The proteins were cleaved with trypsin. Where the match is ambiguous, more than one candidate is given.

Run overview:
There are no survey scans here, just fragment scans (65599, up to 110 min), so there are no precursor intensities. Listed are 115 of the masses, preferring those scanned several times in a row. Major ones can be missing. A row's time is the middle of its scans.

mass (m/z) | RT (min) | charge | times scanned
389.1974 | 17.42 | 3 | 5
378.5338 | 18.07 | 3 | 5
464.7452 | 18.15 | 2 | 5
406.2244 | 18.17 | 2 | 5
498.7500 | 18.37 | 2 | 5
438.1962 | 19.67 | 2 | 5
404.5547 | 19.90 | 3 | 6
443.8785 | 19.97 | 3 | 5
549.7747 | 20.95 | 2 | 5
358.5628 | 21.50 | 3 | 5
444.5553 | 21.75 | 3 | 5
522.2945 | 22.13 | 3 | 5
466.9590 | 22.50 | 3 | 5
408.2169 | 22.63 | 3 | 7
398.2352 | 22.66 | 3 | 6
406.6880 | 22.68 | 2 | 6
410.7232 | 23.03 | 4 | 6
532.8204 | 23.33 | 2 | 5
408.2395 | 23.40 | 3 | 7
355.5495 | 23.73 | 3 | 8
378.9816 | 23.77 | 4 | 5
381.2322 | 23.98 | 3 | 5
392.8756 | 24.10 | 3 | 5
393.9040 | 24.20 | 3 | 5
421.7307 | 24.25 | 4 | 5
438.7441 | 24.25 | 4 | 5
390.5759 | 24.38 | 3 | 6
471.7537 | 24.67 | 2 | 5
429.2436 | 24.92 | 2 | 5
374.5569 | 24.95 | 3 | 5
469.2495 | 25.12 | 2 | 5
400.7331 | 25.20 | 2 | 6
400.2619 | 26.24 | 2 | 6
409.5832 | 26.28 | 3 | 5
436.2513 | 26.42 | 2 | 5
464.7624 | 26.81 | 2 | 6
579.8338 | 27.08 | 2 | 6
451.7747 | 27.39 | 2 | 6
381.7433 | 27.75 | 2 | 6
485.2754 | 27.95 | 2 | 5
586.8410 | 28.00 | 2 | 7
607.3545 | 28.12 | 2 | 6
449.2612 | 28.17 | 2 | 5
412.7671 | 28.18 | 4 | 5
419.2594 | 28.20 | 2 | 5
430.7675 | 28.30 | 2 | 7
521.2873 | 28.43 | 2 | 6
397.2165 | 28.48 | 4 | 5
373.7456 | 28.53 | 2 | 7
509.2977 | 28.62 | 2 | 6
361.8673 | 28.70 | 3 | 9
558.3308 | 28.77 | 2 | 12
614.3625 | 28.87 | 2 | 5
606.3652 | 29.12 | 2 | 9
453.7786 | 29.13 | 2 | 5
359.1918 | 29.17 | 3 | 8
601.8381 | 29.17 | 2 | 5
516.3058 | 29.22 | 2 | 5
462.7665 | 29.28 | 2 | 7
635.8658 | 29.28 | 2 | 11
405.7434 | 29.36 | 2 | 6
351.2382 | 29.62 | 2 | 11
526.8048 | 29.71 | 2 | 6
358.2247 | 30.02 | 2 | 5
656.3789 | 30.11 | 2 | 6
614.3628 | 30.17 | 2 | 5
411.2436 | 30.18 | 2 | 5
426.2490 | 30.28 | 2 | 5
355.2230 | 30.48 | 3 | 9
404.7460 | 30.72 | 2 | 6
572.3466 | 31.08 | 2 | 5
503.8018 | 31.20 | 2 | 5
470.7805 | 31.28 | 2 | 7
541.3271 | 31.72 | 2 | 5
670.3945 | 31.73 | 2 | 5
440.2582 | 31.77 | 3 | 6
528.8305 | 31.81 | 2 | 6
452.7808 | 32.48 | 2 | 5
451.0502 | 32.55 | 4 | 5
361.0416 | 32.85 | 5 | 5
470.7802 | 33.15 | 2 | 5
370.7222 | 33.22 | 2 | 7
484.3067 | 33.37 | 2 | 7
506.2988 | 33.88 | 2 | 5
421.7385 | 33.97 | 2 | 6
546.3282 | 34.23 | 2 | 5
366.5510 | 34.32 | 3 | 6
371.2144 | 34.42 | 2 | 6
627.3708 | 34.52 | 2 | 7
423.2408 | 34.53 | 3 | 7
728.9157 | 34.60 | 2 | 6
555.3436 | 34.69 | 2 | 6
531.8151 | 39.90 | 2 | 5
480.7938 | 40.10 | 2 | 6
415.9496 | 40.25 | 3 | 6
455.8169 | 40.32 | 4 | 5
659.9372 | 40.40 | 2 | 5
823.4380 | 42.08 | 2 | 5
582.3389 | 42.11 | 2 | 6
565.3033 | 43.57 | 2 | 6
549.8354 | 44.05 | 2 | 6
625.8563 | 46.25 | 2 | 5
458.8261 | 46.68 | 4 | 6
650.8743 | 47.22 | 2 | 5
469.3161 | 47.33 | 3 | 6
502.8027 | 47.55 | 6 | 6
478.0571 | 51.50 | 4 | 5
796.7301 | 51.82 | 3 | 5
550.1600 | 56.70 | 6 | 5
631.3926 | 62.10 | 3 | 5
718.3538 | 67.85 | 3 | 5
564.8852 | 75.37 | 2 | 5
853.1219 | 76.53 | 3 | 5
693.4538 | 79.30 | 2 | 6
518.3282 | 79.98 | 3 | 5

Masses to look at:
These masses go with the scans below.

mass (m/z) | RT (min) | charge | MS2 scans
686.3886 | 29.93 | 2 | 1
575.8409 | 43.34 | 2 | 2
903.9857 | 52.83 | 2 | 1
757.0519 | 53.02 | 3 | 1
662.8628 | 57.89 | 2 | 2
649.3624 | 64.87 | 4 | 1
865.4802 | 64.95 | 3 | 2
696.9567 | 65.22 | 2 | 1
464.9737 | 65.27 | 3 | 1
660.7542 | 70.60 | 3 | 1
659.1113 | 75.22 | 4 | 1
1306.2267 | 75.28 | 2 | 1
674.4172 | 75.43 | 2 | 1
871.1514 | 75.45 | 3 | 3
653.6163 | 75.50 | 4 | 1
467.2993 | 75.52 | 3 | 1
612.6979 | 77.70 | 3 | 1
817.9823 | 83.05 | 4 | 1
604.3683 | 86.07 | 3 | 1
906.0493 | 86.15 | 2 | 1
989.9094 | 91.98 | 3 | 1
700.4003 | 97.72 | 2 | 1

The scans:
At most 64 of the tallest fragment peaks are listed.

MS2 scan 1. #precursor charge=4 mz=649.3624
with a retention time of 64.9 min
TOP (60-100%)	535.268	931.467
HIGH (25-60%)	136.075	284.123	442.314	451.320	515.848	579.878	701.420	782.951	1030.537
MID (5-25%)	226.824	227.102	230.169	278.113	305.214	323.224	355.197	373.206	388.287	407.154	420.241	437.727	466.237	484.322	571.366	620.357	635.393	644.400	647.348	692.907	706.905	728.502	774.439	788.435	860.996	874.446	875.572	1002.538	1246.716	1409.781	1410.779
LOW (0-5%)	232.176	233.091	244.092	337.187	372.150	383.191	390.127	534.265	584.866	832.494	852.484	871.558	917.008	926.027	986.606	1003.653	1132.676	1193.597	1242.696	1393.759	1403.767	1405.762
Ranked matches:
* [+304.2071]-DDLPEGVYNEQFK[+304.2071]K[+304.2071], 0.99
Assigned peaks:
136.075,imm Y
227.102,internal PE
244.092,internal NE
278.113,internal YN
284.123,internal PEG
305.214,tag ion
372.150,internal NEQ
383.191,internal PEGV
407.154,internal YNE
420.241,b1
442.314,y2++
451.320,y1
515.848,y3++
535.268,b2
571.366,y4-NH3++
579.878,y4++
620.357,a3
635.393,y5-H2O++
644.400,y5++
692.907,y6-NH3++
701.420,y6++
774.439,y7-NH3++
782.951,y7++
852.484,y9-NH3++
860.996,y9++
874.446,b5
917.008,y10-NH3++
931.467,b6
1002.538,a7
1030.537,b7
1193.597,b8

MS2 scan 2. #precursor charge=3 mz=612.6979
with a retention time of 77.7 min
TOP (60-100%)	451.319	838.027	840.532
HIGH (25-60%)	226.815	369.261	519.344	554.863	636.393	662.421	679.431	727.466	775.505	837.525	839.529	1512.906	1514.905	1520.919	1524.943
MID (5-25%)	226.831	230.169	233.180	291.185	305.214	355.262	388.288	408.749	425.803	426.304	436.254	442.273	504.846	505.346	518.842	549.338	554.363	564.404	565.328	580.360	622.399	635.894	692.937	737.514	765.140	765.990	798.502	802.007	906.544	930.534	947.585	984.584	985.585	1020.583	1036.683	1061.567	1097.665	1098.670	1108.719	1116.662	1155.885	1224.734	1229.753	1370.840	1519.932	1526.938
Ranked matches:
* [+304.2071]-MILLMGGHVEK[+304.2071], 0.99
Assigned peaks:
305.214,tag ion
408.749,y4++
436.254,b1
451.319,y1
549.338,b2
580.360,y2
662.421,b3
679.431,y3
775.505,b4
906.544,b5
930.534,y6
1020.583,b7
1061.567,y7
Apparently also in the isolation window: [+304.2071]-K[+304.2071]LWAYIK[+304.2071] (3+), giving y2 564.404, y3 727.466, y4 798.502, y5 984.584, b3 1036.683, y6 1097.665

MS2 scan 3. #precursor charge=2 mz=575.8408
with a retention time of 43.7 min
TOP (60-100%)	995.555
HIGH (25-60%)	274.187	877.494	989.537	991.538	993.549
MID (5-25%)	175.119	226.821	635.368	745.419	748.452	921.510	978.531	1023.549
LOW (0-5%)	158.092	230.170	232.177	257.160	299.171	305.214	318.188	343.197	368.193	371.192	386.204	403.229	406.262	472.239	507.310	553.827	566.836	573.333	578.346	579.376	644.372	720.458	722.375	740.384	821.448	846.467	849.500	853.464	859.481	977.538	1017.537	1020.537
Ranked matches:
* [+304.2071]-TTAGLEVR, 0.99
Assigned peaks:
158.092,y1-NH3
175.119,y1
257.160,y2-NH3
274.187,y2
305.214,tag ion
343.197,internal TAGL
371.192,internal AGLE
386.204,y3-NH3
403.229,y3
406.262,b1
507.310,b2
566.836,precursor-H2O++
573.333,y5
578.346,b3
635.368,b4
644.372,y6
720.458,a5
745.419,y7
748.452,b5
849.500,a6
859.481,b6-H2O
877.494,b6

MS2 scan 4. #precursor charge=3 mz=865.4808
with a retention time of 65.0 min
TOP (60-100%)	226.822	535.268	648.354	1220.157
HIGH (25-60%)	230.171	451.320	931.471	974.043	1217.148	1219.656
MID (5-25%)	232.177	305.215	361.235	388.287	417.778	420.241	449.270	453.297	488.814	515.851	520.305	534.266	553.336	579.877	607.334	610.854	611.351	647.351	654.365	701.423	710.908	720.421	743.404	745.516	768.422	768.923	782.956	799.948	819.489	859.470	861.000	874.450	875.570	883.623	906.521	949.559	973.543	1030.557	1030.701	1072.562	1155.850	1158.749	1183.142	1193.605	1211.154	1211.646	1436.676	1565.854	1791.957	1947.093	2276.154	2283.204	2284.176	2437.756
Same neutral mass as scan 1, at another charge and at about the same time. The peaks in common include scan 1's b6, b8, y1, y3++, y4++, y6++, y7++ and y9++.
Ranked matches:
* [+304.2071]-DDLPEGVYNEQFK[+304.2071]K[+304.2071], 0.99
Assigned peaks:
305.215,tag ion
420.241,b1
451.320,y1
515.851,y3++
535.268,b2
579.877,y4++
648.354,b3
701.423,y6++
782.956,y7++
859.470,precursor-H2O+++
861.000,y9++
874.450,b5
883.623,y2
931.471,b6
974.043,y11++
1030.701,y3
1072.562,b13++
1158.749,y4
1193.605,b8
1436.676,b10
1947.093,y11

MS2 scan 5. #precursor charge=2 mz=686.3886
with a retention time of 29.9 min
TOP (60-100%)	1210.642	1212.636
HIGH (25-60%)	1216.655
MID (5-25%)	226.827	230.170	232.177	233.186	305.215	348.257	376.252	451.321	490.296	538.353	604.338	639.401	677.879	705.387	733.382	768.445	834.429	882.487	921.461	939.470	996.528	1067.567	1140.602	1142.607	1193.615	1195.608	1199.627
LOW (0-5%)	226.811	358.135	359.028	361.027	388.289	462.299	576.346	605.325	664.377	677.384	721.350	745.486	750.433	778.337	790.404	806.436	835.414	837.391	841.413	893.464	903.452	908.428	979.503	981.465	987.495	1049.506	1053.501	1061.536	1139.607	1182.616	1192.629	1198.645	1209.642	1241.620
Ranked matches:
* [+304.2071]-ANNETSK[+304.2071], 0.99
Assigned peaks:
305.215,tag ion
348.257,a1
358.135,internal NNE
376.252,b1
451.321,y1
462.299,a2
490.296,b2
538.353,y2
576.346,a3
604.338,b3
639.401,y3
677.384,precursor-H2O++
677.879,precursor-NH3++
705.387,a4
733.382,b4
750.433,y4-H2O
768.445,y4
806.436,a5
834.429,b5
882.487,y5
893.464,a6
903.452,b6-H2O
921.461,b6
979.503,y6-NH3
996.528,y6

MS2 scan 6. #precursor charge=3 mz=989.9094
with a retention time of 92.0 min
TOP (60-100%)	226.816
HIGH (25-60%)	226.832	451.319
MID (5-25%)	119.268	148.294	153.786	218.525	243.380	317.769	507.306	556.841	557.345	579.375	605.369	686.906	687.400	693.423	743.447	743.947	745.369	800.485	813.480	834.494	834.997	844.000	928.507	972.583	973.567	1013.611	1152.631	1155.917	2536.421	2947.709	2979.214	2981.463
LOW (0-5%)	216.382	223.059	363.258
Ranked matches:
* [+304.2071]-RPQVLDVPYLLSIQLDSFQK[+304.2071], 0.90
Assigned peaks:
451.319,y1
507.306,b6++
556.841,b7++
557.345,b7++ iso1
579.375,y2
605.369,b8++
686.906,b9++
743.447,b10++
813.480,y4
834.494,b12-H2O++
834.997,b12-NH3++
928.507,y5
1013.611,b6
1152.631,y7-NH3

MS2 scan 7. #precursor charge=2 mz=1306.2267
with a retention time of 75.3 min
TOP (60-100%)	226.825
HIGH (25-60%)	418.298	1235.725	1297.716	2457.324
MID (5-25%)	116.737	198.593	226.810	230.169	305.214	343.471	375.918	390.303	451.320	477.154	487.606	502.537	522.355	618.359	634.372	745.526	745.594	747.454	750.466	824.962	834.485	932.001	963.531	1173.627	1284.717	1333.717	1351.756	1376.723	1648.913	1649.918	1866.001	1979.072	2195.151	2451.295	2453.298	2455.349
Ranked matches:
* [+304.2071]-ISELSEGQIDTLRDEVAK[+304.2071], 0.99
Assigned peaks:
305.214,tag ion
390.303,a1
418.298,b1
451.320,y1
522.355,y2
634.372,b3
747.454,b4
750.466,y4
824.962,y12++
834.485,b5
963.531,b6
1235.725,y8
1297.716,precursor-NH3++
1333.717,y9-NH3
1376.723,b10
1648.913,y12
1649.918,y12 iso1

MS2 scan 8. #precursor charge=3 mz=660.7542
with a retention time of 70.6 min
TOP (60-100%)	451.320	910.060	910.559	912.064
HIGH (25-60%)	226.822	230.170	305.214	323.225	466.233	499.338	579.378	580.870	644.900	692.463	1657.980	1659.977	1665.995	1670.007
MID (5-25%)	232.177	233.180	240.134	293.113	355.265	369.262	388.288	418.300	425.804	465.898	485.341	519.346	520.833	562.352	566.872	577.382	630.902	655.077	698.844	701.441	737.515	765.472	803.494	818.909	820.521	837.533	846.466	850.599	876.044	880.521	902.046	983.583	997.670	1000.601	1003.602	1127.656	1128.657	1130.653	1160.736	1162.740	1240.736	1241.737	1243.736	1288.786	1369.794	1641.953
Ranked matches:
* [+304.2071]-K[+304.2071]LFYQLQK[+304.2071], 0.99
Assigned peaks:
305.214,tag ion
369.262,b1++
425.804,b2++
451.320,y1
499.338,b3++
562.352,y2-NH3
579.378,y2
580.870,b4++
644.900,b5++
655.077,precursor-NH3+++
692.463,y3
701.441,b6++
737.515,b1
765.472,b7++
803.494,y4-NH3
820.521,y4
850.599,b2
983.583,y5
997.670,b3
1130.653,y6
1160.736,b4
1243.736,y7
1288.786,b5

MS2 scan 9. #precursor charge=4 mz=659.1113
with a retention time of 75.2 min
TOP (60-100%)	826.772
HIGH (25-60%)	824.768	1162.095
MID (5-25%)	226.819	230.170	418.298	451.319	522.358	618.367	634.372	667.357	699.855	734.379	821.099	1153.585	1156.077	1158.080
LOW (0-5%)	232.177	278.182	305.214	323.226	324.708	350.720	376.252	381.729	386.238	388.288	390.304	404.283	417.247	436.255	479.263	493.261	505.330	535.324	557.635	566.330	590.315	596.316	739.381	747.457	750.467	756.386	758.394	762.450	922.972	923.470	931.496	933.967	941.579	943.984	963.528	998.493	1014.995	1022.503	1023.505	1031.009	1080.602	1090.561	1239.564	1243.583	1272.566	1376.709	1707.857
Relative to scan 7, this peptide measures about 21.98 Da heavier. The peaks in common include scan 7's b1, b3, b4, b6, b10, y1 and y2.
Ranked matches:
* [+304.2071]-ISELSEGQIDTLRDEVAK[+304.2071] with a sodium ion in place of a proton (+21.982 Da); the site is not settled, 0.90
Assigned peaks:
305.214,tag ion
390.304,a1
418.298,b1
451.319,y1
505.330,b2
522.358,y2
557.635,y12+++
634.372,b3
667.357,y15+++
739.381,y17+++
747.457,b4
922.972,b14-NH3++
923.470,b14-NH3++ iso1
931.496,b14++
943.984,y14++
963.528,b6
998.493,b15-NH3++
1376.709,b10

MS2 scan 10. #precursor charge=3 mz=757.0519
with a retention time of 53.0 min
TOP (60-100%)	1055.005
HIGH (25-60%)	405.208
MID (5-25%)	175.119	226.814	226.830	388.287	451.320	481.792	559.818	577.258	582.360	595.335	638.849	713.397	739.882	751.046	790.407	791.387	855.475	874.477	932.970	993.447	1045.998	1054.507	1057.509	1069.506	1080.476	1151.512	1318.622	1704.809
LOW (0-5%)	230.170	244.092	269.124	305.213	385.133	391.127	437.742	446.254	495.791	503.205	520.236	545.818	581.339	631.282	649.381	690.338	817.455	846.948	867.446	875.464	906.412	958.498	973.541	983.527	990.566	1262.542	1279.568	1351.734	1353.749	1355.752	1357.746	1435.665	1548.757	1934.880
Ranked matches:
* [+304.2071]-MRELGVQASSDTIGDTER, 0.99
Assigned peaks:
175.119,y1
305.213,tag ion
405.208,y3
437.742,b5-NH3++
446.254,b5++
495.791,b6++
503.205,y4-NH3
520.236,y4
559.818,b7++
577.258,y5
595.335,b8++
631.282,y12-H2O++
638.849,b9++
690.338,y6
739.882,b11++
751.046,precursor-H2O+++
790.407,b12++
791.387,y7
817.455,b4-NH3
846.948,b13++
874.477,b5-NH3
875.464,b14++
906.412,y8
932.970,b15++
973.541,b6-NH3
990.566,b6
993.447,y9
1080.476,y10
1151.512,y11
1262.542,y12-NH3
1279.568,y12
1435.665,y14
1548.757,y15

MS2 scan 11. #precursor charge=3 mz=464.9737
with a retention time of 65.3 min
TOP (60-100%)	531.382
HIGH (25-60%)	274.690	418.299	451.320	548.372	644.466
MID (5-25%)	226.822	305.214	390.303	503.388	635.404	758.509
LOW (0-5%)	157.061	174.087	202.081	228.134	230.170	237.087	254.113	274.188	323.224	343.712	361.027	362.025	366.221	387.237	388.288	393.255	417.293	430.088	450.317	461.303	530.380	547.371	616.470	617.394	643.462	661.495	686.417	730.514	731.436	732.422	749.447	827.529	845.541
Ranked matches:
* [+304.2071]-ILINSPK[+304.2071], 0.99
Assigned peaks:
174.087,internal NS-CO
202.081,internal NS
228.134,internal IN
274.690,y2++
305.214,tag ion
366.221,y4-H2O++
390.303,a1
418.299,b1
451.320,y1
503.388,a2
531.382,b2
548.372,y2
616.470,a3
617.394,y3-H2O
635.404,y3
644.466,b3
730.514,a4
731.436,y4-H2O
732.422,y4-NH3
749.447,y4
758.509,b4
827.529,b5-H2O
845.541,b5

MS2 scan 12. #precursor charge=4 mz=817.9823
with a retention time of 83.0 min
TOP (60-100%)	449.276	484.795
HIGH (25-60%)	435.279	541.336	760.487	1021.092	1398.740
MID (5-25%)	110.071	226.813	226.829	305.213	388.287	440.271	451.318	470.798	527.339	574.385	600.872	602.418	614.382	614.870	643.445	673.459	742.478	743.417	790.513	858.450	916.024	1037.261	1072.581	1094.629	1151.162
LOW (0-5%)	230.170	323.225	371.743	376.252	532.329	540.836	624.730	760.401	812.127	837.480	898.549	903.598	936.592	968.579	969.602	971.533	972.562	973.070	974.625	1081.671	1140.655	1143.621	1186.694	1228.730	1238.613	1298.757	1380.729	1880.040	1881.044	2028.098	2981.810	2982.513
Ranked matches:
* [+304.2071]-ALLASHALFPIK[+304.2071]PGTATIDEYK[+304.2071], 0.99
Assigned peaks:
110.071,imm H
305.213,tag ion
376.252,b1
440.271,b6-H2O++
449.276,b6++
451.318,y1
484.795,b7++
532.329,b8-H2O++
541.336,b8++
602.418,b3
614.382,y2
614.870,b9++
643.445,internal PIK[+304.2071]
673.459,b4
742.478,b5-H2O
743.417,y3
760.487,b5
790.513,internal FPIK[+304.2071]
858.450,y4
916.024,y11++
968.579,b7
971.533,y5
972.562,y12++
973.070,y12++ iso1
1021.092,y13++
1072.581,y6
1081.671,b8
1094.629,y14++
1143.621,y7
1151.162,y15++
1186.694,y16++
1228.730,b9
1380.729,y10-H2O
1398.740,y10

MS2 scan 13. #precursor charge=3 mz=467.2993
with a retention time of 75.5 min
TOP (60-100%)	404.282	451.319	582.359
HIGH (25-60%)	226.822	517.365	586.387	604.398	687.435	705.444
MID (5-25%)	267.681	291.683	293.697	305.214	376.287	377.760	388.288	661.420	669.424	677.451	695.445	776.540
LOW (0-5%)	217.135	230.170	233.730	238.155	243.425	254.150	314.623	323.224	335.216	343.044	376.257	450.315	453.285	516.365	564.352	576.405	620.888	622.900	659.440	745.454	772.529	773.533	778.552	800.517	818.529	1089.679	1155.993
Ranked matches:
* [+304.2071]-VISTLMK[+304.2071], 0.99
Assigned peaks:
291.683,y2++
305.214,tag ion
376.287,a1
404.282,b1
451.319,y1
517.365,b2
564.352,y2-H2O
576.405,a3
582.359,y2
586.387,b3-H2O
604.398,b3
677.451,a4
687.435,b4-H2O
695.445,y3
705.444,b4
800.517,b5-H2O
818.529,b5

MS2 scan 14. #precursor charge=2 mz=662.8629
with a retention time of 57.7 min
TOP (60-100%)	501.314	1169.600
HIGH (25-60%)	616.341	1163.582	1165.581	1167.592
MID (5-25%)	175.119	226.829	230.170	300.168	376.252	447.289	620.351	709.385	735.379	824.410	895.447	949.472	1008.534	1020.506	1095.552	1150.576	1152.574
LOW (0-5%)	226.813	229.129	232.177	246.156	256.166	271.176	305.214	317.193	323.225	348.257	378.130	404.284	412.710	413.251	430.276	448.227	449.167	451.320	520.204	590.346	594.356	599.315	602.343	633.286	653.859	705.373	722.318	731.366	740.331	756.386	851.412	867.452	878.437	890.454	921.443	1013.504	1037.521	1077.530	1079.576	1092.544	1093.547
Ranked matches:
* [+304.2071]-AAFDDAIAAR, 0.99
Assigned peaks:
175.119,y1
229.129,y2-NH3
246.156,y2
256.166,internal AIA
300.168,y3-NH3
305.214,tag ion
317.193,y3
348.257,a1
376.252,b1
378.130,internal FDD
413.251,y4-NH3
430.276,y4
447.289,b2
449.167,internal AFDD
501.314,y5
594.356,b3
599.315,y6-NH3
616.341,y6
653.859,precursor-H2O++
709.385,b4
731.366,y7
824.410,b5
867.452,a6
878.437,y8
895.447,b6
949.472,y9
1008.534,b7
1079.576,b8

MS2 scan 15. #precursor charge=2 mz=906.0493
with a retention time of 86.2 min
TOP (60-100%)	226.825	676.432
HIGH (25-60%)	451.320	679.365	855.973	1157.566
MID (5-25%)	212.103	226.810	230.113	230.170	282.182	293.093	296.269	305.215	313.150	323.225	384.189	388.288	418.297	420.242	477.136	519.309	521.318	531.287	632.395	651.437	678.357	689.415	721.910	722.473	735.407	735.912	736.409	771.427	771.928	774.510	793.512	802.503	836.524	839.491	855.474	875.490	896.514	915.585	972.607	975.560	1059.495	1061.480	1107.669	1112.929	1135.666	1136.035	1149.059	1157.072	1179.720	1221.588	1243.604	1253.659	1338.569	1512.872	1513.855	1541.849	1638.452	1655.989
Ranked matches:
* [+304.2071]-DVLGLLGYPQK[+304.2071], 0.99
Assigned peaks:
305.215,tag ion
420.242,b1
451.320,y1
519.309,b2
632.395,b3
676.432,y3
689.415,b4
774.510,a5
802.503,b5
839.491,y4
896.514,y5
915.585,b6
972.607,b7
1107.669,a8
1135.666,b8
1179.720,y8

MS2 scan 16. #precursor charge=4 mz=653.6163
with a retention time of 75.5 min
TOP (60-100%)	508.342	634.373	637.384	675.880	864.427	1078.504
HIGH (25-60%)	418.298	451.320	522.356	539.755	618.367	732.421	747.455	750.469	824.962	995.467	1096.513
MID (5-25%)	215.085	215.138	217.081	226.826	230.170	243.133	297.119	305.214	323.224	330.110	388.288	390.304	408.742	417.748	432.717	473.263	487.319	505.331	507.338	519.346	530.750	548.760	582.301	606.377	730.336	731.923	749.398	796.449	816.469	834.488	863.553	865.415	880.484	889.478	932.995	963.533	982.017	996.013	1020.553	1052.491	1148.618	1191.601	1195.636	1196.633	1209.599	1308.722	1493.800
The same neutral mass as scan 7, in a different charge state and at about the same time. Shared peaks include scan 7's b3, b4, b5, b6, y1, y2, y4 and y12++.
Ranked matches:
* [+304.2071]-ISELSEGQIDTLRDEVAK[+304.2071], 0.99
Assigned peaks:
215.138,internal TL
217.081,internal SE
243.133,internal EL
305.214,tag ion
390.304,a1
418.298,b1
451.320,y1
487.319,b2-H2O
505.331,b2
522.356,y2
606.377,a3
618.367,y8++
634.373,b3
675.880,y9++
732.421,y10++
747.455,b4
750.469,y4
796.449,y11++
816.469,b5-H2O
824.962,y12++
834.488,b5
880.484,y13-H2O++
889.478,y13++
932.995,y14++
963.533,b6
996.013,b15++
1020.553,b7
1148.618,b8
Apparently also in the isolation window: [+304.2071]-LTDDDMTIIEGK[+304.2071] (3+), giving y2 508.342, b2 519.346, y3 637.384, b4 749.398, y5 863.553, b5 864.427, b6 995.467, b7 1096.513, b8 1209.599

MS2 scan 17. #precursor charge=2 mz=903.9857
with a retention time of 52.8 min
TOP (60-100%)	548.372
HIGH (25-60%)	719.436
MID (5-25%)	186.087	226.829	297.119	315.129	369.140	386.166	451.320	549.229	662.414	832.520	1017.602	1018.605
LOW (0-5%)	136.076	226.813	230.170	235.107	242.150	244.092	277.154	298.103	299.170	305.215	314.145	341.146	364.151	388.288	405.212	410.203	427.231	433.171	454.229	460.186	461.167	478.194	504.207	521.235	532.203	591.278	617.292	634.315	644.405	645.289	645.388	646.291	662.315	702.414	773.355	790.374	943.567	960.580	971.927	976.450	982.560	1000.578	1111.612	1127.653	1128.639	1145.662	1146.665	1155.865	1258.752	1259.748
Ranked matches:
* ANEAYLQGQLGNPK[+304.2071], 0.99
Assigned peaks:
136.076,imm Y
186.087,b2
235.107,internal AY
242.150,internal LQ
244.092,internal NE
277.154,internal YL
297.119,b3-H2O
298.103,b3-NH3
299.170,internal LQG
305.215,tag ion
314.145,internal QGQ
315.129,b3
364.151,internal EAY
369.140,b4-NH3
386.166,b4
405.212,internal YLQ
427.231,internal LQGQ
451.320,y1
478.194,internal NEAY
521.235,a5
532.203,b5-NH3
548.372,y2
549.229,b5
634.315,a6
644.405,y3-H2O
645.289,b6-NH3
645.388,y3-NH3
662.315,b6
662.414,y3
702.414,y4-NH3
719.436,y4
790.374,b7
832.520,y5
960.580,y6
1000.578,y7-NH3
1017.602,y7
1018.605,y7 iso1
1128.639,y8-NH3
1145.662,y8
1146.665,y8 iso1
1258.752,y9
1259.748,y9 iso1

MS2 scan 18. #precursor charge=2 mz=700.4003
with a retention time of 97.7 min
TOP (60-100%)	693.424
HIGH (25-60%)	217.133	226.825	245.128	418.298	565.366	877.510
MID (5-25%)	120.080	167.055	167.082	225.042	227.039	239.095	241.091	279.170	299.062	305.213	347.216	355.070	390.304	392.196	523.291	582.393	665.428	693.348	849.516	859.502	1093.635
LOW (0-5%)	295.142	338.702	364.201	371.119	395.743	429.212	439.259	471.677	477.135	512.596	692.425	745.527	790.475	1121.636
Ranked matches:
* [+304.2071]-LFQPSPFFL, 0.99
Assigned peaks:
120.080,imm F
217.133,internal PF-CO
245.128,internal PF
279.170,y2
295.142,internal FF
305.213,tag ion
390.304,a1
392.196,internal PFF
418.298,b1
429.212,internal PSPF
523.291,y4
565.366,b2
665.428,a3
693.424,b3
790.475,b4
849.516,a5
859.502,b5-H2O
877.510,b5
1093.635,a7
1121.636,b7

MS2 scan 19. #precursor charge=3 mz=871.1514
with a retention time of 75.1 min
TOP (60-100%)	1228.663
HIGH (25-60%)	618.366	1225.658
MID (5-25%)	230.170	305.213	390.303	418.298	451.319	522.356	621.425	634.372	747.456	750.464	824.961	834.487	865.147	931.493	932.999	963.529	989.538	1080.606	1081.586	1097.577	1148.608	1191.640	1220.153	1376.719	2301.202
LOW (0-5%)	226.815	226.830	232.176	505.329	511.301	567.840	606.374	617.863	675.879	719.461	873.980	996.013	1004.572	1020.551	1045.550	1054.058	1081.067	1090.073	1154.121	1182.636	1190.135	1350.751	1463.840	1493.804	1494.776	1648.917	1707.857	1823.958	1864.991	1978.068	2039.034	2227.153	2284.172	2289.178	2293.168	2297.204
The same neutral mass as scan 16, at another charge and at about the same time. Shared peaks include scan 16's b15++, y1, y2, y4, y8++, y9++, y12++ and y14++.
Ranked matches:
* [+304.2071]-ISELSEGQIDTLRDEVAK[+304.2071], 0.99
Assigned peaks:
305.213,tag ion
390.303,a1
418.298,b1
451.319,y1
505.329,b2
511.301,y6++
522.356,y2
567.840,y7++
606.374,a3
618.366,y8++
621.425,y3
634.372,b3
675.879,y9++
719.461,a4
747.456,b4
750.464,y4
824.961,y12++
834.487,b5
865.147,precursor-H2O+++
873.980,b13++
931.493,b14++
932.999,y14++
963.529,b6
989.538,y15++
996.013,b15++
1004.572,y6-NH3
1020.551,b7
1045.550,b16++
1054.058,y16++
1081.067,b17++
1097.577,y17++
1148.608,b8
1350.751,y9
1376.719,b10
1463.840,y10
1648.917,y12
1864.991,y14
1978.068,y15

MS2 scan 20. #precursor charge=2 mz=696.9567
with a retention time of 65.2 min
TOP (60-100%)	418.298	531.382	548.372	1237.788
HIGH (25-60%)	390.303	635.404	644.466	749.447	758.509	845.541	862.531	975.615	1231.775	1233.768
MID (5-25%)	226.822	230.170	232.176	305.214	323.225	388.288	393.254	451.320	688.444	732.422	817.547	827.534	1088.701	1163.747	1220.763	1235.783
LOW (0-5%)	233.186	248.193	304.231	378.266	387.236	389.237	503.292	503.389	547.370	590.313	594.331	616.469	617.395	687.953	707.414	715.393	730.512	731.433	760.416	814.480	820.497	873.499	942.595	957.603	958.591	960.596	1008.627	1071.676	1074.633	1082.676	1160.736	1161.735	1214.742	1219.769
Same neutral mass as scan 11, in a different charge state and at about the same time. The peaks in common include that scan's b2, b3, b4, b5, y1, y2, y3 and y4.
Ranked matches:
* [+304.2071]-ILINSPK[+304.2071], 0.99
Assigned peaks:
305.214,tag ion
390.303,a1
418.298,b1
451.320,y1
503.389,a2
531.382,b2
548.372,y2
616.469,a3
617.395,y3-H2O
635.404,y3
644.466,b3
687.953,precursor-H2O++
688.444,precursor-NH3++
730.512,a4
731.433,y4-H2O
732.422,y4-NH3
749.447,y4
758.509,b4
817.547,a5
827.534,b5-H2O
845.541,b5
862.531,y5
942.595,b6
957.603,y6-H2O
958.591,y6-NH3
975.615,y6

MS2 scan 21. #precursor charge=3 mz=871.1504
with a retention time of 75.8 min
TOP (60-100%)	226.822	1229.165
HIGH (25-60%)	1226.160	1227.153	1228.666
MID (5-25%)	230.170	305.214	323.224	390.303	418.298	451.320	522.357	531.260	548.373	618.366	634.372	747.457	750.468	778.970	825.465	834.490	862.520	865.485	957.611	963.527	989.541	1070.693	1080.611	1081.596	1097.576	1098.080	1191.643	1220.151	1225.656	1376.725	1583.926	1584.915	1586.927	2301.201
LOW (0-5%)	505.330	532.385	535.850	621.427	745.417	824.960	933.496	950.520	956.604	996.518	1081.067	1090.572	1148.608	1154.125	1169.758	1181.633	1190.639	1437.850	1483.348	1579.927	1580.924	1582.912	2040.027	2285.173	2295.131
Same precursor as scan 19. Recurring here: that scan's y1, y2, y3, y4, y8++, y12++, y15++ and y17++.
Ranked matches:
* [+304.2071]-ISELSEGQIDTLRDEVAK[+304.2071], 0.99
Assigned peaks:
305.214,tag ion
390.303,a1
418.298,b1
451.320,y1
505.330,b2
522.357,y2
618.366,y8++
621.427,y3
634.372,b3
747.457,b4
750.468,y4
824.960,y12++
825.465,y12++ iso1
834.490,b5
865.485,y5
963.527,b6
989.541,y15++
1081.067,b17++
1097.576,y17++
1098.080,y17++ iso1
1148.608,b8
1376.725,b10

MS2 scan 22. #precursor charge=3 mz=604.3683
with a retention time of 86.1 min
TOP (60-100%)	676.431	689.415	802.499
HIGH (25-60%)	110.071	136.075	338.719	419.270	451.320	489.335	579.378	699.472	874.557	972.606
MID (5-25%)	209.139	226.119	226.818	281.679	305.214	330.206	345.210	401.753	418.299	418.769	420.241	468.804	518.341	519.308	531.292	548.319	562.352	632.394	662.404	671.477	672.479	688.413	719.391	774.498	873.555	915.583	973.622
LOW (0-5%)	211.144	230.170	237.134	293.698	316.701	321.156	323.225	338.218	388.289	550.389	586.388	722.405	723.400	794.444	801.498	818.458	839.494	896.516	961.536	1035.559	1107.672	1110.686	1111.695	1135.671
The same neutral mass as scan 15, at another charge and at about the same time. Shared peaks include that scan's b5, b6, b7, b8, y1, y3, y4 and y5.
Ranked matches:
* [+304.2071]-DVLGLLGYPQK[+304.2071], 0.99
Assigned peaks:
136.075,imm Y
226.119,internal PQ
281.679,y2-NH3++
305.214,tag ion
330.206,y3-NH3++
338.719,y3++
420.241,b1
451.320,y1
519.308,b2
562.352,y2-NH3
579.378,y2
632.394,b3
676.431,y3
689.415,b4
802.499,b5
839.494,y4
896.516,y5
915.583,b6
972.606,b7
1107.672,a8
1135.671,b8
Apparently also in the isolation window: [+304.2071]-LAPLHVVIIPIYR (3+), giving b2 489.335, y4 548.319, b3 586.388, b4 699.472, y7 873.555

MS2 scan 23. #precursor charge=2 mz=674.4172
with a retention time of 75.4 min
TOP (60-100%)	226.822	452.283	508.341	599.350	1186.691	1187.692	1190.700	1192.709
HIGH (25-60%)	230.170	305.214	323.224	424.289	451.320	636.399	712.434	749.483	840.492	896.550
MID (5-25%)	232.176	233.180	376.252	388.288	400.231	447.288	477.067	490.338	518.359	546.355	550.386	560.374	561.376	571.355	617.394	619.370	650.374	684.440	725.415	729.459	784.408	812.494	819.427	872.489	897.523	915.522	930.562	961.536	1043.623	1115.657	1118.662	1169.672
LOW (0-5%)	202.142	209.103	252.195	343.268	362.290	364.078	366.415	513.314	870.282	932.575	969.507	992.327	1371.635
Ranked matches: unidentified

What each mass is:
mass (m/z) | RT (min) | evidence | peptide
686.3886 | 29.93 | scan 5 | [+304.2071]-ANNETSK[+304.2071]
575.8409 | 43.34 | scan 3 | [+304.2071]-TTAGLEVR
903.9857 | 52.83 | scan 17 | ANEAYLQGQLGNPK[+304.2071]
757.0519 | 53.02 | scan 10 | [+304.2071]-MRELGVQASSDTIGDTER
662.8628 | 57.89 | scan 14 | [+304.2071]-AAFDDAIAAR
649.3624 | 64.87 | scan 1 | [+304.2071]-DDLPEGVYNEQFK[+304.2071]K[+304.2071]
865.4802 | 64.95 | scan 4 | [+304.2071]-DDLPEGVYNEQFK[+304.2071]K[+304.2071]
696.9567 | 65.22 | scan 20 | [+304.2071]-ILINSPK[+304.2071]
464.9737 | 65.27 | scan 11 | [+304.2071]-ILINSPK[+304.2071]
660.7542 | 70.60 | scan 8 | [+304.2071]-K[+304.2071]LFYQLQK[+304.2071]
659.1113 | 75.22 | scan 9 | [+304.2071]-ISELSEGQIDTLRDEVAK[+304.2071] + a sodium ion in place of a proton (+21.982 Da) (site open)
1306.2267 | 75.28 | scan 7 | [+304.2071]-ISELSEGQIDTLRDEVAK[+304.2071]
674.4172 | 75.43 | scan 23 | no label
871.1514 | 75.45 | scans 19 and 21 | [+304.2071]-ISELSEGQIDTLRDEVAK[+304.2071]
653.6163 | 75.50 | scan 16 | [+304.2071]-ISELSEGQIDTLRDEVAK[+304.2071]
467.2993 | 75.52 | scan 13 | [+304.2071]-VISTLMK[+304.2071]
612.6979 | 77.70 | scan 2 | [+304.2071]-MILLMGGHVEK[+304.2071]
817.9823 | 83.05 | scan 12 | [+304.2071]-ALLASHALFPIK[+304.2071]PGTATIDEYK[+304.2071]
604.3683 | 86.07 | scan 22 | [+304.2071]-DVLGLLGYPQK[+304.2071]
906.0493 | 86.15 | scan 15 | [+304.2071]-DVLGLLGYPQK[+304.2071]
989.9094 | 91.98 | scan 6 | [+304.2071]-RPQVLDVPYLLSIQLDSFQK[+304.2071]
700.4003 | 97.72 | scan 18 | [+304.2071]-LFQPSPFFL